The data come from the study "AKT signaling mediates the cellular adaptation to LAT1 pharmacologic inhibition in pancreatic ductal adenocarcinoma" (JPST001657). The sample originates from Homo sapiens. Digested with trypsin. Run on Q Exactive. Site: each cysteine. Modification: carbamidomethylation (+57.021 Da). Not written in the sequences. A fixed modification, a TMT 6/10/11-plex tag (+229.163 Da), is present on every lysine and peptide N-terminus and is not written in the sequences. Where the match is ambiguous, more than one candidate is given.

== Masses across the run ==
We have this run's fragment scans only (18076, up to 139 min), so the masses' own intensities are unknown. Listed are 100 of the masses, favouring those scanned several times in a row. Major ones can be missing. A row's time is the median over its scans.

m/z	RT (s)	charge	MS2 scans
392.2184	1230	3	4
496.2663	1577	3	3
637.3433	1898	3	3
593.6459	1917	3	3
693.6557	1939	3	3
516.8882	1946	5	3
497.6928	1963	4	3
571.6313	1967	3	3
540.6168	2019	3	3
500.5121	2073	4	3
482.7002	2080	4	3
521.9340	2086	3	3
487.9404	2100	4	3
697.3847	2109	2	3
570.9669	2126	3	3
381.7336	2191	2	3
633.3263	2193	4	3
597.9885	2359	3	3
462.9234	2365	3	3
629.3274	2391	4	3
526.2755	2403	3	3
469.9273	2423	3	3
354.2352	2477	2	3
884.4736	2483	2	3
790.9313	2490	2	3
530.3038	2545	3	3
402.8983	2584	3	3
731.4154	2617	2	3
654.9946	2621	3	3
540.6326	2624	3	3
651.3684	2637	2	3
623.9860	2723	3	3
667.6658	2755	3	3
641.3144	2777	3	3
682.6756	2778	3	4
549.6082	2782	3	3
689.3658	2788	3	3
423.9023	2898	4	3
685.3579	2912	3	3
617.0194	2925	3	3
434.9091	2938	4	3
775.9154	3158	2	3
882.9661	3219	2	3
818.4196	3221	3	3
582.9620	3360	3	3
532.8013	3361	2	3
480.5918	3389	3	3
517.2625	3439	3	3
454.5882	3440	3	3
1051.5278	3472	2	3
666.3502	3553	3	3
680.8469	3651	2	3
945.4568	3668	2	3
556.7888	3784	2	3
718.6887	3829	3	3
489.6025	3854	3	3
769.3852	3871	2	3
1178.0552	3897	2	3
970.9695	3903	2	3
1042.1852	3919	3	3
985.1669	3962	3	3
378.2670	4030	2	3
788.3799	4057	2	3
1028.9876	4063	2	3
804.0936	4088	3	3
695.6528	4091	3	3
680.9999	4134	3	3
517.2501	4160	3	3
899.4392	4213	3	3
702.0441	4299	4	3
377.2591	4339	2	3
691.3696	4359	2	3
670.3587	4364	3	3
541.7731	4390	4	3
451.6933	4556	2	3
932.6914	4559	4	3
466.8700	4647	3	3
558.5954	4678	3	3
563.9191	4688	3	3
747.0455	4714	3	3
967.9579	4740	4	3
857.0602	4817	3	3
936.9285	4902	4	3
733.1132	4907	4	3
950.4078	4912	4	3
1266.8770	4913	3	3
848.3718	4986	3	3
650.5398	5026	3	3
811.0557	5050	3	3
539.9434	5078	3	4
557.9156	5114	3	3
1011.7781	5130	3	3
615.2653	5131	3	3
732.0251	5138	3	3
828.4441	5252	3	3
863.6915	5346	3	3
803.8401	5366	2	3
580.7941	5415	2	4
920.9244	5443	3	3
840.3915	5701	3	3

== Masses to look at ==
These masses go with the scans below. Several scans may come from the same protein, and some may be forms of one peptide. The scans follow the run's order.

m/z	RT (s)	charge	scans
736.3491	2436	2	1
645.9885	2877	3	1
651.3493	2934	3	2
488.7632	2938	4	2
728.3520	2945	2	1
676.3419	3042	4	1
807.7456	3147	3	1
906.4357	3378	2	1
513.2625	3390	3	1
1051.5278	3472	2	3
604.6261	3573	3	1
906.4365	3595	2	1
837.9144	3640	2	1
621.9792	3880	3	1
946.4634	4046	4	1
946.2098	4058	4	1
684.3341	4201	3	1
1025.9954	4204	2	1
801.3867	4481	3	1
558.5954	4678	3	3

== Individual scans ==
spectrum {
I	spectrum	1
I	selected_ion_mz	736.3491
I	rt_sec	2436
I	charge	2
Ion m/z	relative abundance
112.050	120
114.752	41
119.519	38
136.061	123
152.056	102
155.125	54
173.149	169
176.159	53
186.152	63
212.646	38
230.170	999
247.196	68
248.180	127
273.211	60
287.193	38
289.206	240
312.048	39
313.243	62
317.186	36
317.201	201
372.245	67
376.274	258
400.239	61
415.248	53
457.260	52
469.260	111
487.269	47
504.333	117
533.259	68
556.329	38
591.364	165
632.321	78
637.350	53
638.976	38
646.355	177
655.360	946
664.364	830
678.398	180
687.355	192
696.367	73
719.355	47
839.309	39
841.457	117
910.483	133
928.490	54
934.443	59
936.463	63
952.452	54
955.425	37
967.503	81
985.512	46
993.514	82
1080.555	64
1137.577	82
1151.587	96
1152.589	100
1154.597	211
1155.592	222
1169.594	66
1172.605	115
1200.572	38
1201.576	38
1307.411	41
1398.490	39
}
Proposed sequence: SM[+15.9949]S[+79.9663]YSSQK
Reliability: 90%
Also possible: S[+79.9663]M[+15.9949]SYSSQK (confidence 5%)
Fragment ions (top candidate): whole tag 230.170, a1 289.206, b1 317.201, y1 376.274, b2-CH4SO 400.239, y2 504.333, b3-H3PO4 533.259, y3 591.364, y4 678.398, parent-H3PO4^2 687.355, y5 841.457, y6-H3PO4 910.483

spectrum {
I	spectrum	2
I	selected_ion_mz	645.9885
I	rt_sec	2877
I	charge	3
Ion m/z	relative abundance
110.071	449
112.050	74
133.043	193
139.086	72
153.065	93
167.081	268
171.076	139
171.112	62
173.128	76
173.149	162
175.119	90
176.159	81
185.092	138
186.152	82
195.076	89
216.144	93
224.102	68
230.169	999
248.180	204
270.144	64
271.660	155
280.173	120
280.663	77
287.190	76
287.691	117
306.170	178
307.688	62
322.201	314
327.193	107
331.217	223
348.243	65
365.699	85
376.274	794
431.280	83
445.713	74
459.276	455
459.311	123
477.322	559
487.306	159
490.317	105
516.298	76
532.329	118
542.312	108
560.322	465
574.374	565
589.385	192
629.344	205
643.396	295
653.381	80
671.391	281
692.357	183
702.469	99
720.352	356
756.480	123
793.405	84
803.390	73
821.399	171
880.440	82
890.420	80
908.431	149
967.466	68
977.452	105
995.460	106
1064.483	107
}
Proposed sequence: TQTCTSSSLS[+79.9663]PTK
Reliability: 99%
Fragment ions: Imm-C(cam) 133.043, whole tag 230.169, y3^2 287.691, y4-H3PO4^2 322.201, b1 331.217, y1 376.274, a2 431.280, b2 459.276, y2-H2O 459.311, y2 477.322, a3 532.329, b3-H2O 542.312, b3 560.322, y3 574.374, y4-H3PO4 643.396, a4 692.357, b4 720.352, y5-H3PO4 756.480, a5 793.405, b5-H2O 803.390, b5 821.399, a6 880.440, b6-H2O 890.420, b6 908.431, a7 967.466, b7-H2O 977.452, b7 995.460, b8-H2O 1064.483

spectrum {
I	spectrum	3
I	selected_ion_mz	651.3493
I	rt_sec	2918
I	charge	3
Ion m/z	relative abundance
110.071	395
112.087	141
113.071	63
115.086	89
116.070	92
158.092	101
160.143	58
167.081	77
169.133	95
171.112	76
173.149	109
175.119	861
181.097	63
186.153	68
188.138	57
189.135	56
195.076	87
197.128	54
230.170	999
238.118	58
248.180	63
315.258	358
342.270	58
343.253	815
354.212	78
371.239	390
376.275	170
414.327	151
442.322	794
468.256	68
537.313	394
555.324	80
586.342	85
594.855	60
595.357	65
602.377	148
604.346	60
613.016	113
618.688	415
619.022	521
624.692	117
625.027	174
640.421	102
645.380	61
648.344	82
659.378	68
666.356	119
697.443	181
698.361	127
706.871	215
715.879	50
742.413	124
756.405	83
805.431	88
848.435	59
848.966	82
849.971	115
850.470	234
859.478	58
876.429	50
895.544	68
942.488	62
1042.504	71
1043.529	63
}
Proposed sequence: LVPTGPTHREPS[+79.9663]PVR
Reliability: 99%
Fragment ions: Imm-H 110.071, Imm-R-NH3 112.087, y1-NH3 158.092, internal VP-CO 169.133, y1 175.119, internal VP 197.128, whole tag 230.170, a1 315.258, b1 343.253, y3-NH3 354.212, y3 371.239, a2 414.327, b2 442.322, y5-H3PO4 537.313, b9-NH3^2 586.342, b9^2 594.855, b9^2 M+1 595.357, parent-H3PO4^3 618.688, parent-H3PO4^3 M+1 619.022, b4 640.421, b10^2 659.378, y6-H3PO4 666.356, b5 697.443, y13-H3PO4^2 706.871, b12-H3PO4^2 742.413, y14-H3PO4^2 756.405, b7 895.544

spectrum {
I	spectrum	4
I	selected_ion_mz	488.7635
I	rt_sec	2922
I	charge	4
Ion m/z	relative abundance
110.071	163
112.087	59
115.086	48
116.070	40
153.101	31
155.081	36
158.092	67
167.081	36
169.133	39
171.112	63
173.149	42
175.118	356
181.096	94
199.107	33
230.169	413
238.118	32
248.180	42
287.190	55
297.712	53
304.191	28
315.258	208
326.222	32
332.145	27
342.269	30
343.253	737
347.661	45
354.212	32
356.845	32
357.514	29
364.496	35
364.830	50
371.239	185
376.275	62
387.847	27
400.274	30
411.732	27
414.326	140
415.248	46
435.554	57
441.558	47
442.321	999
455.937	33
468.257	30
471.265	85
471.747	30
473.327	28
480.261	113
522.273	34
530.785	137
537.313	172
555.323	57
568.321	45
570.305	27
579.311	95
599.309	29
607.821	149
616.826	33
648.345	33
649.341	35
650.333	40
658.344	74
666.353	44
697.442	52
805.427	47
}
Same neutral mass as scan 3, at another charge and at about the same time. Shared peaks include scan 3's b1, b2, b5, y1 and y3.
Proposed sequence: LVPTGPTHREPS[+79.9663]PVR
Reliability: 98%
Fragment ions: Imm-H 110.071, Imm-R-NH3 112.087, internal GP 155.081, y1-NH3 158.092, internal PT-CO 171.112, y1 175.118, internal PT-H2O 181.096, internal PT 199.107, whole tag 230.169, a1 315.258, b1 343.253, y3-NH3 354.212, y3 371.239, y7-H3PO4^2 411.732, a2 414.326, b2 442.321, y8-H3PO4^2 480.261, y9-H3PO4^2 530.785, y5-H3PO4 537.313, y10-H3PO4^2 579.311, y11-H3PO4^2 607.821, y12-H3PO4^2 658.344, y6-H3PO4 666.353, b5 697.442

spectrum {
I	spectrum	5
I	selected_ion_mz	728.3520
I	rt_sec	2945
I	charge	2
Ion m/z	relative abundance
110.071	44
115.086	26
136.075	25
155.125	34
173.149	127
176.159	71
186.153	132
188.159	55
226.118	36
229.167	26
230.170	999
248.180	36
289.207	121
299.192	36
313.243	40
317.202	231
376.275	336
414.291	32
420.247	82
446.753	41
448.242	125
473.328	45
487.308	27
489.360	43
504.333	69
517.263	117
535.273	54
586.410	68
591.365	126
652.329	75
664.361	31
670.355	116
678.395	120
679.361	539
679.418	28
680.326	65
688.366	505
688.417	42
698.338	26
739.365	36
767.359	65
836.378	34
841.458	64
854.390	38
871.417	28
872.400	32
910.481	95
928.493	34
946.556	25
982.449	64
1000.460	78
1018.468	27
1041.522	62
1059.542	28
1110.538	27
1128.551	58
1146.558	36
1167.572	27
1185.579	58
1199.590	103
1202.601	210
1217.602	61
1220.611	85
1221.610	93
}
Against scan 1, the neutral mass is about 15.99 Da lighter. Recurring here: scan 1's b1, y1, y2, y3, y4 and y5.
Proposed sequence: SMS[+79.9663]YSSQK
Reliability: 80%
Also possible: SMSYS[+79.9663]SQK (confidence 15%)
Fragment ions (top candidate): Imm-Y 136.075, whole tag 230.170, a1 289.207, b1 317.202, y1 376.275, a2 420.247, b2 448.242, y2-NH3 487.308, y2 504.333, b3-H3PO4 517.263, y3 591.365, y4 678.395, parent-H3PO4^2 679.361, b4-H3PO4 680.326, b5-H3PO4 767.359, y5 841.458, b6-H3PO4 854.390, y6-H3PO4 910.481, b7-H3PO4 982.449, y7-H3PO4 1041.522

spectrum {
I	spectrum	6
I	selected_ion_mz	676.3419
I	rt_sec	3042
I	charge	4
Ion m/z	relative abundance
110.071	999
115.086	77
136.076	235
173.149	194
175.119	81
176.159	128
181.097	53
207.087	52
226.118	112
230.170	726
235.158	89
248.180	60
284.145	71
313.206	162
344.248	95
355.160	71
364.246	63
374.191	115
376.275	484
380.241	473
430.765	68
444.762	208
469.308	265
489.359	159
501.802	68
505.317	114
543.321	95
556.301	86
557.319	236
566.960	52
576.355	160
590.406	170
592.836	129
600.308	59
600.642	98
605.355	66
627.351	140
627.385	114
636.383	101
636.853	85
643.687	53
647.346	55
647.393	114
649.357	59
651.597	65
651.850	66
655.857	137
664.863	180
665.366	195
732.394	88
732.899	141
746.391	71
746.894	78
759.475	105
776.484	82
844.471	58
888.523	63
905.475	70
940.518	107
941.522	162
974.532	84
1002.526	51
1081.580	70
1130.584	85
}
Proposed sequence: KGDEPQASGYHS[+79.9663]EGETLK isolated at M+2
Reliability: 95%
Fragment ions: Imm-H 110.071, Imm-Y 136.076, internal PQ 226.118, whole tag 230.170, internal EPQ 355.160, y1 376.275, b3^2 380.241, b4^2 444.762, y2 489.359, y8-H3PO4^2 556.301, b6^2 557.319, y3 590.406, b7^2 592.836, b8-H2O^2 627.351, b9-H2O^2 655.857, b9^2 664.863, b9^2 M+1 665.366, b10^2 746.391, b10^2 M+1 746.894, b3 759.475, b4 888.523, y7-H3PO4 974.532

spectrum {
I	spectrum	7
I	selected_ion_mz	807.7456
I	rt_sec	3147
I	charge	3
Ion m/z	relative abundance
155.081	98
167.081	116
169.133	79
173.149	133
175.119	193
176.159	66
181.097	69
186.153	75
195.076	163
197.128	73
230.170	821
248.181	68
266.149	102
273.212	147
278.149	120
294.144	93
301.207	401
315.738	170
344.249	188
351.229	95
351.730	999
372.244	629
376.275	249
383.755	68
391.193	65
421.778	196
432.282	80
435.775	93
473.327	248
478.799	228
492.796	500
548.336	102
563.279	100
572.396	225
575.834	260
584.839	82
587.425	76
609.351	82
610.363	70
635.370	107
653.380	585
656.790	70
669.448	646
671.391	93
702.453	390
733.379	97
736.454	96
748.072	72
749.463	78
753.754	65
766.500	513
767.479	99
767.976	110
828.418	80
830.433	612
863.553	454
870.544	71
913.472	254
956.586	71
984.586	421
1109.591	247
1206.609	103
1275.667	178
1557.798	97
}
Proposed sequence: KDPANPS[+79.9663]PVM[+15.9949]PGIATSER
Reliability: 99%
Fragment ions: y1 175.119, whole tag 230.170, b2^2 351.730, y3 391.193, b4^2 435.775, b5^2 492.796, y5 563.279, b7-H3PO4^2 575.834, b1 587.425, b2 702.453, y7 733.379, y8 830.433, b4 870.544, y9-CH4SO 913.472, a5 956.586, b5 984.586, y11-CH4SO 1109.591

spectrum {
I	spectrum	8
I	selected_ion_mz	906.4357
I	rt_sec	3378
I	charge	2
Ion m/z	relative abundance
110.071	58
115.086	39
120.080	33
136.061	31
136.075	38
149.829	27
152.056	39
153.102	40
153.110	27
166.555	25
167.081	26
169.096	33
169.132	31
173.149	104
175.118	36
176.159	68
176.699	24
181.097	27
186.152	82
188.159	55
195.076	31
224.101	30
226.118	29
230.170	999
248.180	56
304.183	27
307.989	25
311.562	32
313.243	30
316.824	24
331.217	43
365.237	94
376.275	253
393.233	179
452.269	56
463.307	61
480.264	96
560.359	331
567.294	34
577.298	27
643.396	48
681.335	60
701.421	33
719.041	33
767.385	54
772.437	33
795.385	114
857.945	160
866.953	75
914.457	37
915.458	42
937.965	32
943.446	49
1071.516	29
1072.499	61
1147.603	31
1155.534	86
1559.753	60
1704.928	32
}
Proposed sequence: YSSGGNFET[+79.9663]PSK
Reliability: 99%
Fragment ions: Imm-F 120.080, Imm-Y 136.075, whole tag 230.170, a1 365.237, y1 376.275, b1 393.233, a2 452.269, y2 463.307, b2 480.264, y3 560.359, b3 567.294, y4-H3PO4 643.396, b5 681.335, a6 767.385, y5-H3PO4 772.437, b6 795.385

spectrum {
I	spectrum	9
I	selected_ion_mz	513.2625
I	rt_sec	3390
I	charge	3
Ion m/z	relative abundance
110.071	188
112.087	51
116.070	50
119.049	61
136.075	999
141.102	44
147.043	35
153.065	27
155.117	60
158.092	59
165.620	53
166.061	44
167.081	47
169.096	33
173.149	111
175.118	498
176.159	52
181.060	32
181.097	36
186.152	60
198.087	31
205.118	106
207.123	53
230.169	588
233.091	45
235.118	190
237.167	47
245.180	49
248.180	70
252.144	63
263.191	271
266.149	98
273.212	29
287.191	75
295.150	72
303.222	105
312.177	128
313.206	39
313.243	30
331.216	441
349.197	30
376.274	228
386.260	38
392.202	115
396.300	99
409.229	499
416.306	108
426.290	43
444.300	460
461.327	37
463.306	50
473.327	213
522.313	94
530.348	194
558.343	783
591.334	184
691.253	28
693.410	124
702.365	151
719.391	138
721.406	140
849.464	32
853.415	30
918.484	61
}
Proposed sequence: TLNYQS[+79.9663]LPHR
Reliability: 99%
Fragment ions: Imm-H 110.071, Imm-R-NH3 112.087, Imm-Y 136.075, y1-NH3 158.092, y1 175.118, y3^2 205.118, internal PH-CO 207.123, whole tag 230.169, internal PH 235.118, y2-NH3 295.150, a1 303.222, y2 312.177, b1 331.216, y3-NH3 392.202, y3 409.229, a2 416.306, b2-H2O 426.290, b2 444.300, y4 522.313, a3 530.348, b3 558.343, y5-H3PO4 591.334, a4 693.410, y6-H3PO4 719.391, b4 721.406, b5 849.464, b6-H3PO4 918.484

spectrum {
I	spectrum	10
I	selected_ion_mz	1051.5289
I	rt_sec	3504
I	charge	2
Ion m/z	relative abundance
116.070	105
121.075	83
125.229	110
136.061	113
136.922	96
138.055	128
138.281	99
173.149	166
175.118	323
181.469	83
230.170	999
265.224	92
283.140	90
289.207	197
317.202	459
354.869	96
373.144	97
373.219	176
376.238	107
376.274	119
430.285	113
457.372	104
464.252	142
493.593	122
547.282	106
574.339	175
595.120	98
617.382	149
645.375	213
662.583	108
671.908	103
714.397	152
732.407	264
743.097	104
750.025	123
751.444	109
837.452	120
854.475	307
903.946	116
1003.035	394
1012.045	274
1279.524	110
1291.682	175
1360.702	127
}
Proposed sequence: SLGSAS[+79.9663]PGPGQPPLSSPTR
Reliability: 95%
Fragment ions: y1 175.118, whole tag 230.170, internal PGQ 283.140, a1 289.207, b1 317.202, y3 373.219, b2 430.285, y5 547.282, b4 574.339, a5 617.382, b5 645.375, b6-H3PO4 714.397, y8-NH3 837.452, y8 854.475

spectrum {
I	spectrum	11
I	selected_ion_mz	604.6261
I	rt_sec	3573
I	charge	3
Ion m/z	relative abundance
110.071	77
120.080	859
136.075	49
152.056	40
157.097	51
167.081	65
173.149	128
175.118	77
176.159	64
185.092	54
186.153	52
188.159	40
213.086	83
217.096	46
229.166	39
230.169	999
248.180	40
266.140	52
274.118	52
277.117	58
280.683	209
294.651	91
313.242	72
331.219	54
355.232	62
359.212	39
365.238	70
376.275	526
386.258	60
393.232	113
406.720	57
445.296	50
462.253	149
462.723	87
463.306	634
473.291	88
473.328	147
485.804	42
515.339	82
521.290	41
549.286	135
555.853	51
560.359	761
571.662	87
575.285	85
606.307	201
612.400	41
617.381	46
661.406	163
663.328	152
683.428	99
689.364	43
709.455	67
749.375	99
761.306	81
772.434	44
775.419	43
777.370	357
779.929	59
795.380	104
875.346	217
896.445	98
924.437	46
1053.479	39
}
Same neutral mass as scan 8, at another charge, but 3 min later. A modification may sit on another residue here, which would move the fragments between the two sites. Recurring here: scan 8's b1, y1, y2 and y3.
Proposed sequence: YS[+79.9663]SGGNFETPSK
Reliability: 75%
Also possible: YSS[+79.9663]GGNFETPSK (confidence 20%)
Fragment ions (top candidate): Imm-F 120.080, Imm-Y 136.075, internal PS-CO 157.097, internal PS-H2O 167.081, internal PS 185.092, whole tag 230.169, internal FE 277.117, y3^2 280.683, a1 365.238, y1 376.275, b1 393.232, y2-H2O 445.296, b2-H3PO4 462.253, y2 463.306, b3-H3PO4 549.286, y3 560.359, b4-H3PO4 606.307, y4 661.406, b5-H3PO4 663.328, b5 761.306, y5-H2O 772.434, b6-H3PO4 777.370, b6 875.346, b7-H3PO4 924.437, b8-H3PO4 1053.479

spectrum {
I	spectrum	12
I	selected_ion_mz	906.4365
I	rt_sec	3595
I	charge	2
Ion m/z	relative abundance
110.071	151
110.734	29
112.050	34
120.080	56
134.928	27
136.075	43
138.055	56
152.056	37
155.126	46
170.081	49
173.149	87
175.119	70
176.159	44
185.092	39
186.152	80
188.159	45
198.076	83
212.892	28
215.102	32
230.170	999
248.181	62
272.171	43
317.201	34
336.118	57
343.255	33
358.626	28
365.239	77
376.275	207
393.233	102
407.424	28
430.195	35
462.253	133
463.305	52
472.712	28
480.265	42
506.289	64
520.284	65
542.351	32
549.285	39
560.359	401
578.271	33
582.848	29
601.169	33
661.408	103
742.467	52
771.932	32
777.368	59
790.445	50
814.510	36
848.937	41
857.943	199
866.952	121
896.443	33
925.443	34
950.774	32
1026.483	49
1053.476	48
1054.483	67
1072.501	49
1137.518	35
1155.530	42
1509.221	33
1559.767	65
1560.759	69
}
Same precursor as scan 8, but 4 min later. A modification may sit on another residue here, which would move the fragments between the two sites. Shared peaks include scan 8's b1, b2, y1, y2 and y3.
Proposed sequence: YSS[+79.9663]GGNFETPSK
Reliability: 85%
Also possible: YS[+79.9663]SGGNFETPSK (confidence 15%)
Fragment ions (top candidate): Imm-F 120.080, Imm-Y 136.075, whole tag 230.170, a1 365.239, y1 376.275, b1 393.233, b2-H2O 462.253, y2 463.305, b2 480.265, y3-H2O 542.351, b3-H3PO4 549.285, y3 560.359, y4 661.408, b6-H3PO4 777.368, y5 790.445, b8-H3PO4 1053.476

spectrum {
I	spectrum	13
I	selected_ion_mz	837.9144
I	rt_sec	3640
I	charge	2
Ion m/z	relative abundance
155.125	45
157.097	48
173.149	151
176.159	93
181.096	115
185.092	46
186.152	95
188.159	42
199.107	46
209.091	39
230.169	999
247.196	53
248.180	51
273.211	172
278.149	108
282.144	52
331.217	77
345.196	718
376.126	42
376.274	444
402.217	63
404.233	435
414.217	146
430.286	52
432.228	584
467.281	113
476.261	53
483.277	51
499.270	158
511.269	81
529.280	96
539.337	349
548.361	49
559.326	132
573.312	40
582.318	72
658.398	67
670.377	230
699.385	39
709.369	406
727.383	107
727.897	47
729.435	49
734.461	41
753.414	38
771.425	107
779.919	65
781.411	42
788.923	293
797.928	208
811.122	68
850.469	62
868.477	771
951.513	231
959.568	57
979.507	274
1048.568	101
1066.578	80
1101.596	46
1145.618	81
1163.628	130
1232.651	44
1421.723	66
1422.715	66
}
Proposed sequence: DSPPT[+79.9663]PTMYK
Reliability: 98%
Fragment ions: internal SP-CO 157.097, internal PT-H2O 181.096, internal SP 185.092, internal PT 199.107, whole tag 230.169, internal SPP 282.144, b1 345.196, internal PPT[+79.9663] 376.126, y1 376.274, a2 404.233, b2-H2O 414.217, b2 432.228, y6-H3PO4^2 476.261, b3-H2O 511.269, b3 529.280, y2 539.337, y8-H3PO4^2 573.312, y3 670.377, b5-H3PO4 709.369, y4-H2O 753.414, y4 771.425, parent-H3PO4^2 788.923, y5-H2O 850.469, y5 868.477, y6-H3PO4 951.513, y7-H3PO4 1048.568, y8-H3PO4 1145.618, y9-H3PO4 1232.651

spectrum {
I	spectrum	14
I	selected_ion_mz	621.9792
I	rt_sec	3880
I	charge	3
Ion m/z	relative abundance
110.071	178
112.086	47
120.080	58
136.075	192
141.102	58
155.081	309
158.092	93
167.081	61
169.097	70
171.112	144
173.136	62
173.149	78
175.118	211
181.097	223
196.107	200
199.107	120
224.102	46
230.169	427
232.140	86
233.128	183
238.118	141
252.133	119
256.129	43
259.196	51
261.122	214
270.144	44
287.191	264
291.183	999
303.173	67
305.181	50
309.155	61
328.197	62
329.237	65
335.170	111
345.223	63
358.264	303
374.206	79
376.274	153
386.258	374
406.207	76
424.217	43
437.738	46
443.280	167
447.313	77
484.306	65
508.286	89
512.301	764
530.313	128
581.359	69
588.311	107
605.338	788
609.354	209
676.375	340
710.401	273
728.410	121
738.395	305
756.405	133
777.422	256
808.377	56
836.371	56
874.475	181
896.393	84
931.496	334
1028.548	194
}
Proposed sequence: GVGS[+79.9663]PEPGPTAPYLGR
Reliability: 99%
Fragment ions: Imm-R-NH3 112.086, Imm-Y 136.075, internal AP-CO 141.102, internal PG 155.081, y1-NH3 158.092, internal AP 169.097, internal LG 171.112, y1 175.118, internal PT-H2O 181.097, internal PT 199.107, whole tag 230.169, y2 232.140, internal PY-CO 233.128, internal GPT-H2O 238.118, internal PGP 252.133, internal GPT 256.129, a1 259.196, internal PY 261.122, internal PTA 270.144, b1 287.191, y5^2 303.173, y3-NH3 328.197, y3 345.223, a2 358.264, internal PYL 374.206, b2 386.258, internal PGPTA 424.217, y8^2 437.738, b3 443.280, y4 508.286, b4-H3PO4 512.301, y5-NH3 588.311, y5 605.338, b5-H3PO4 609.354, y6 676.375, b6-H3PO4 738.395, y7 777.422, a6 808.377, b6 836.371, y8 874.475, y9 931.496, y10 1028.548

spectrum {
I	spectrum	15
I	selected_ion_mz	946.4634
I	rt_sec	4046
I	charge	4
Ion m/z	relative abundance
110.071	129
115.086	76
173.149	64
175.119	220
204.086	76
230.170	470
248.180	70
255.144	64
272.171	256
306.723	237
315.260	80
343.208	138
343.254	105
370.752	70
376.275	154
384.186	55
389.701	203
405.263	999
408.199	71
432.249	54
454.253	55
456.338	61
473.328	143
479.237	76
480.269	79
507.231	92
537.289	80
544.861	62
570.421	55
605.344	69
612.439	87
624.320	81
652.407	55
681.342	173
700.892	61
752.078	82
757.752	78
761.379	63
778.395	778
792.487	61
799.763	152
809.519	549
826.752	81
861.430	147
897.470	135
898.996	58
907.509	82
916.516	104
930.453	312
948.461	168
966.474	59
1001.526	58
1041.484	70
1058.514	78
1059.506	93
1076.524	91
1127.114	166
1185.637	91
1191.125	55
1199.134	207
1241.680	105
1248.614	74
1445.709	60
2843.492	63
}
Proposed sequence: LLRQS[+79.9663]PPLPGREEEPGLGDSGIQST[+79.9663]PGSGHAPR isolated at M+1
Reliability: 95%
Fragment ions: Imm-H 110.071, y1 175.119, whole tag 230.170, y2-NH3 255.144, y2 272.171, b3^2 306.723, a1 315.260, y3 343.208, b1 343.254, b4^2 370.752, y8^2 389.701, b5-H3PO4^2 405.263, b5^2 454.253, b2 456.338, y4 480.269, internal PGSGHA 507.231, y5 537.289, b3 612.439, y6 624.320, y7 681.342, y8 778.395, b5-H3PO4 809.519, y9-H3PO4 861.430, y10-H3PO4 948.461, y11-H3PO4 1076.524, b19-H3PO4^2 1127.114, b21-H3PO4^2 1199.134

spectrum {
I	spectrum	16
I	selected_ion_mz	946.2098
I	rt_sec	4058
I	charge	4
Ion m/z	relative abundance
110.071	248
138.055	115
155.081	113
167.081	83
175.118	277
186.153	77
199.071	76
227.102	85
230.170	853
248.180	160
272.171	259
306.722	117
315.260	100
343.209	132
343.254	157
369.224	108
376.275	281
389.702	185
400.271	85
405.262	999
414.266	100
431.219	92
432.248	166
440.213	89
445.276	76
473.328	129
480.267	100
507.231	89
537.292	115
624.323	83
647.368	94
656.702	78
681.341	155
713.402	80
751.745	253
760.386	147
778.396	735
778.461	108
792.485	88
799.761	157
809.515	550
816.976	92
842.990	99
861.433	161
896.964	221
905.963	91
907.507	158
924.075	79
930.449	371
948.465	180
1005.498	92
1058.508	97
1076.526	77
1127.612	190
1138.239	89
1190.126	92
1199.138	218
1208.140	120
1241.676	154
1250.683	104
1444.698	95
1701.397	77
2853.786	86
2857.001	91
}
Proposed sequence: LLRQS[+79.9663]PPLPGREEEPGLGDSGIQST[+79.9663]PGSGHAPR
Reliability: 99%
Fragment ions: Imm-H 110.071, internal PG 155.081, y1 175.118, internal EP 227.102, whole tag 230.170, y2 272.171, b3^2 306.722, a1 315.260, y3 343.209, b1 343.254, y8^2 389.702, b5-H3PO4^2 405.262, y9-H3PO4^2 431.219, internal PGLGD 440.213, y4 480.267, internal PGSGHA 507.231, y5 537.292, y6 624.323, b9-H2O^2 647.368, y7 681.341, y8-H2O 760.386, y8 778.396, b12-H3PO4^2 778.461, b5-H3PO4 809.515, b13-H3PO4^2 842.990, y9-H3PO4 861.433, b5 907.507, y10-H3PO4 948.465, y11-H3PO4 1076.526, b21-H3PO4^2 1199.138

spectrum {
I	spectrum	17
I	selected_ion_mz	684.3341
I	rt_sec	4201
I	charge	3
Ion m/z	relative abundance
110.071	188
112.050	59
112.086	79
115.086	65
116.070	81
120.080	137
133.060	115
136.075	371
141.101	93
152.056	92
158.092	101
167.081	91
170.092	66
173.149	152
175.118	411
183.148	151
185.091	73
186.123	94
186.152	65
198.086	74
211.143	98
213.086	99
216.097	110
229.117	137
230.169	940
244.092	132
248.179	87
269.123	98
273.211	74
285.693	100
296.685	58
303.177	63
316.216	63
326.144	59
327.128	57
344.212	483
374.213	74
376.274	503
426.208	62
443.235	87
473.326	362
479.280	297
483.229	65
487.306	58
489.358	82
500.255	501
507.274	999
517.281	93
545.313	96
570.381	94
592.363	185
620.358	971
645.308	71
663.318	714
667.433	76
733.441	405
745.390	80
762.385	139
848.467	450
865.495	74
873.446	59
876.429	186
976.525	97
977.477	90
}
Proposed sequence: NYILDQTNVYGS[+79.9663]AQR
Reliability: 99%
Fragment ions: Imm-R-NH3 112.086, Imm-Y 136.075, y1-NH3 158.092, y1 175.118, internal TN-H2O 198.086, internal TN 216.097, internal LD 229.117, whole tag 230.169, internal DQ 244.092, y2 303.177, a1 316.216, b1 344.212, y3 374.213, y4-H3PO4 443.235, a2 479.280, y5-H3PO4 500.255, b2 507.274, a3 592.363, b3 620.358, y6-H3PO4 663.318, b4 733.441, y7-H3PO4 762.385, b5 848.467, y8-H3PO4 876.429, b6 976.525, y9-H3PO4 977.477

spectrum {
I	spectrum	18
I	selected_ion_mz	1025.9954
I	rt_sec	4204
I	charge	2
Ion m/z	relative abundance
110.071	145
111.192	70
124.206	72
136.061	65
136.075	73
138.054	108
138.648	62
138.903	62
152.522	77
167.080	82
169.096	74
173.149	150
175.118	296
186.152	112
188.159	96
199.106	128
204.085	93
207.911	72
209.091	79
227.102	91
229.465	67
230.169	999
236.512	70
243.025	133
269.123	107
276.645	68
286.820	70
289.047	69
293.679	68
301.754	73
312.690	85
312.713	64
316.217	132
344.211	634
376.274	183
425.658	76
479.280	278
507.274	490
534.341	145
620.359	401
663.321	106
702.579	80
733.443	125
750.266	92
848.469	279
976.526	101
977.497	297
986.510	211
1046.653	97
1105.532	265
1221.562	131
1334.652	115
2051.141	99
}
Same neutral mass as scan 17, at another charge and at about the same time. Shared peaks include scan 17's b1, b2, b3, b4, b5, b6 and y1.
Proposed sequence: NYILDQTNVYGS[+79.9663]AQR
Reliability: 90%
Also possible: NYILDQT[+79.9663]NVYGSAQR (confidence 5%)
Fragment ions (top candidate): Imm-Y 136.075, y1 175.118, whole tag 230.169, a1 316.217, b1 344.211, a2 479.280, b2 507.274, b3 620.359, y6-H3PO4 663.321, b4 733.443, b5 848.469, b6 976.526, y10-H3PO4 1105.532

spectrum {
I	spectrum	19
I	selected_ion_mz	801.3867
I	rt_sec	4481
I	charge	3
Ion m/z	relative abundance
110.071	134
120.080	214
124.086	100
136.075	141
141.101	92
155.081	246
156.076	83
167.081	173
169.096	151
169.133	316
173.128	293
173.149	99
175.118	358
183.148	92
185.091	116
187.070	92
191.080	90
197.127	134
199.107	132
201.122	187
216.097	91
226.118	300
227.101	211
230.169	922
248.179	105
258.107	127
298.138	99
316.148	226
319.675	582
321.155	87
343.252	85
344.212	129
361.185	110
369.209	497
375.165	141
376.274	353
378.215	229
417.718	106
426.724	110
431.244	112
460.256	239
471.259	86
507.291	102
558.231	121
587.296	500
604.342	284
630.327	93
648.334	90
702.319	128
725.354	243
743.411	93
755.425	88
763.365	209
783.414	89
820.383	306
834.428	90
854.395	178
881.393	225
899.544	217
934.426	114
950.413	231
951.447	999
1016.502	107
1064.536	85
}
Proposed sequence: NSSS[+79.9663]PVSLDAALPESSNVYR
Reliability: 60%
Also possible: NSS[+79.9663]SPVSLDAALPESSNVYR (confidence 30%)
Fragment ions (top candidate): Imm-Y 136.075, y1 175.118, whole tag 230.169, internal DAA 258.107, internal SLD-H2O 298.138, internal SLD 316.148, y2-NH3 321.155, b1 344.212, b2 431.244, b4-H3PO4 587.296, y6 725.354, b6-H3PO4 783.414, y7 854.395, b6 881.393, y8-NH3 934.426, b7-H2O 950.413, y8 951.447, y9 1064.536

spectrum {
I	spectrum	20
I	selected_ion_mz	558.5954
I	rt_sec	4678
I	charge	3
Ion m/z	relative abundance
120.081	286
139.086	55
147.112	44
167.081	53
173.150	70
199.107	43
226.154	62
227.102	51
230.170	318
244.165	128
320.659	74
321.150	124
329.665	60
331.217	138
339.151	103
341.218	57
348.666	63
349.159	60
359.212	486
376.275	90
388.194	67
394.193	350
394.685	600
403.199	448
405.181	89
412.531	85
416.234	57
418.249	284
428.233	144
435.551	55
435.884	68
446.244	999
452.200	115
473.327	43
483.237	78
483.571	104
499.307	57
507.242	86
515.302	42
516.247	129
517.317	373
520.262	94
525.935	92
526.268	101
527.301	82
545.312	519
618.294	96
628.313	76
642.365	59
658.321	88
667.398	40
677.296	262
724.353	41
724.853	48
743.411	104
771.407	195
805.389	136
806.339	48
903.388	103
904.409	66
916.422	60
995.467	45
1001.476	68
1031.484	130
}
Proposed sequence: GY[+79.9663]FEHREDRR
Reliability: 90%
Fragment ions: Imm-F 120.081, whole tag 230.170, y2 331.217, y3-H2O 428.233, y3 446.244, parent-H3PO4^3 525.935, parent-H3PO4^3 M+1 526.268, b3 677.296, b4 806.339

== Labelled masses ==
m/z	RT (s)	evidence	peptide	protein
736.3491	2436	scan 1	SM[+15.9949]S[+79.9663]YSSQK (site uncertain)	ZDHHC5
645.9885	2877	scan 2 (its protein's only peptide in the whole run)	TQTCTSSSLS[+79.9663]PTK	TRIM8 (rests on one peptide)
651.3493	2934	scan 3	LVPTGPTHREPS[+79.9663]PVR	ZDHHC5
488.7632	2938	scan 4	LVPTGPTHREPS[+79.9663]PVR	ZDHHC5
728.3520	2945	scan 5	SMS[+79.9663]YSSQK (site uncertain)	ZDHHC5
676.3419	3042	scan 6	KGDEPQASGYHS[+79.9663]EGETLK isolated at M+2	USP54
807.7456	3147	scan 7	KDPANPS[+79.9663]PVM[+15.9949]PGIATSER	USP54
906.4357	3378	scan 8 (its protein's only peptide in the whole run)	YSSGGNFET[+79.9663]PSK	OCLN (rests on one peptide)
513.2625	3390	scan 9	TLNYQS[+79.9663]LPHR	USP54
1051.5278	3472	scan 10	SLGSAS[+79.9663]PGPGQPPLSSPTR	ZDHHC5
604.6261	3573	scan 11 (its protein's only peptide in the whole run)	YS[+79.9663]SGGNFETPSK (site uncertain)	OCLN (rests on one peptide)
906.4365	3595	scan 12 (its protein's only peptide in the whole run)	YSS[+79.9663]GGNFETPSK (site uncertain)	OCLN (rests on one peptide)
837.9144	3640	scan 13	DSPPT[+79.9663]PTMYK	ZDHHC5
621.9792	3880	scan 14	GVGS[+79.9663]PEPGPTAPYLGR	ZDHHC5
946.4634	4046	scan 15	LLRQS[+79.9663]PPLPGREEEPGLGDSGIQST[+79.9663]PGSGHAPR isolated at M+1	ZDHHC5
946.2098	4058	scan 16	LLRQS[+79.9663]PPLPGREEEPGLGDSGIQST[+79.9663]PGSGHAPR	ZDHHC5
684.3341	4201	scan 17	NYILDQTNVYGS[+79.9663]AQR	HNRNPUL1
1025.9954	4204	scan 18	NYILDQTNVYGS[+79.9663]AQR (site uncertain)	HNRNPUL1
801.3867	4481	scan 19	NSSS[+79.9663]PVSLDAALPESSNVYR (site uncertain)	USP54
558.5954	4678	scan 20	GY[+79.9663]FEHREDRR	HNRNPUL1

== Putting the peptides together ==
- Scans 1, 3, 4, 5, 10, 13, 14, 15 and 16: 6 peptides of Palmitoyltransferase ZDHHC5 (ZDHHC5, Q9C0B5). These scans cover residues 344-353, 518-532, 550-582, 618-641 and 679-697 of its 715 residues.
- Scans 6, 7, 9 and 19: 4 peptides of Ubiquitin carboxyl-terminal hydrolase 54 (USP54, Q70EL1). These scans cover residues 470-487, 668-687, 1030-1047 and 1526-1535 of its 1684 residues.
- Scans 17, 18 and 20: 2 peptides of Heterogeneous nuclear ribonucleoprotein U-like protein 1 (HNRNPUL1, Q9BUJ2). These scans cover residues 182-191 and 501-515 of its 856 residues.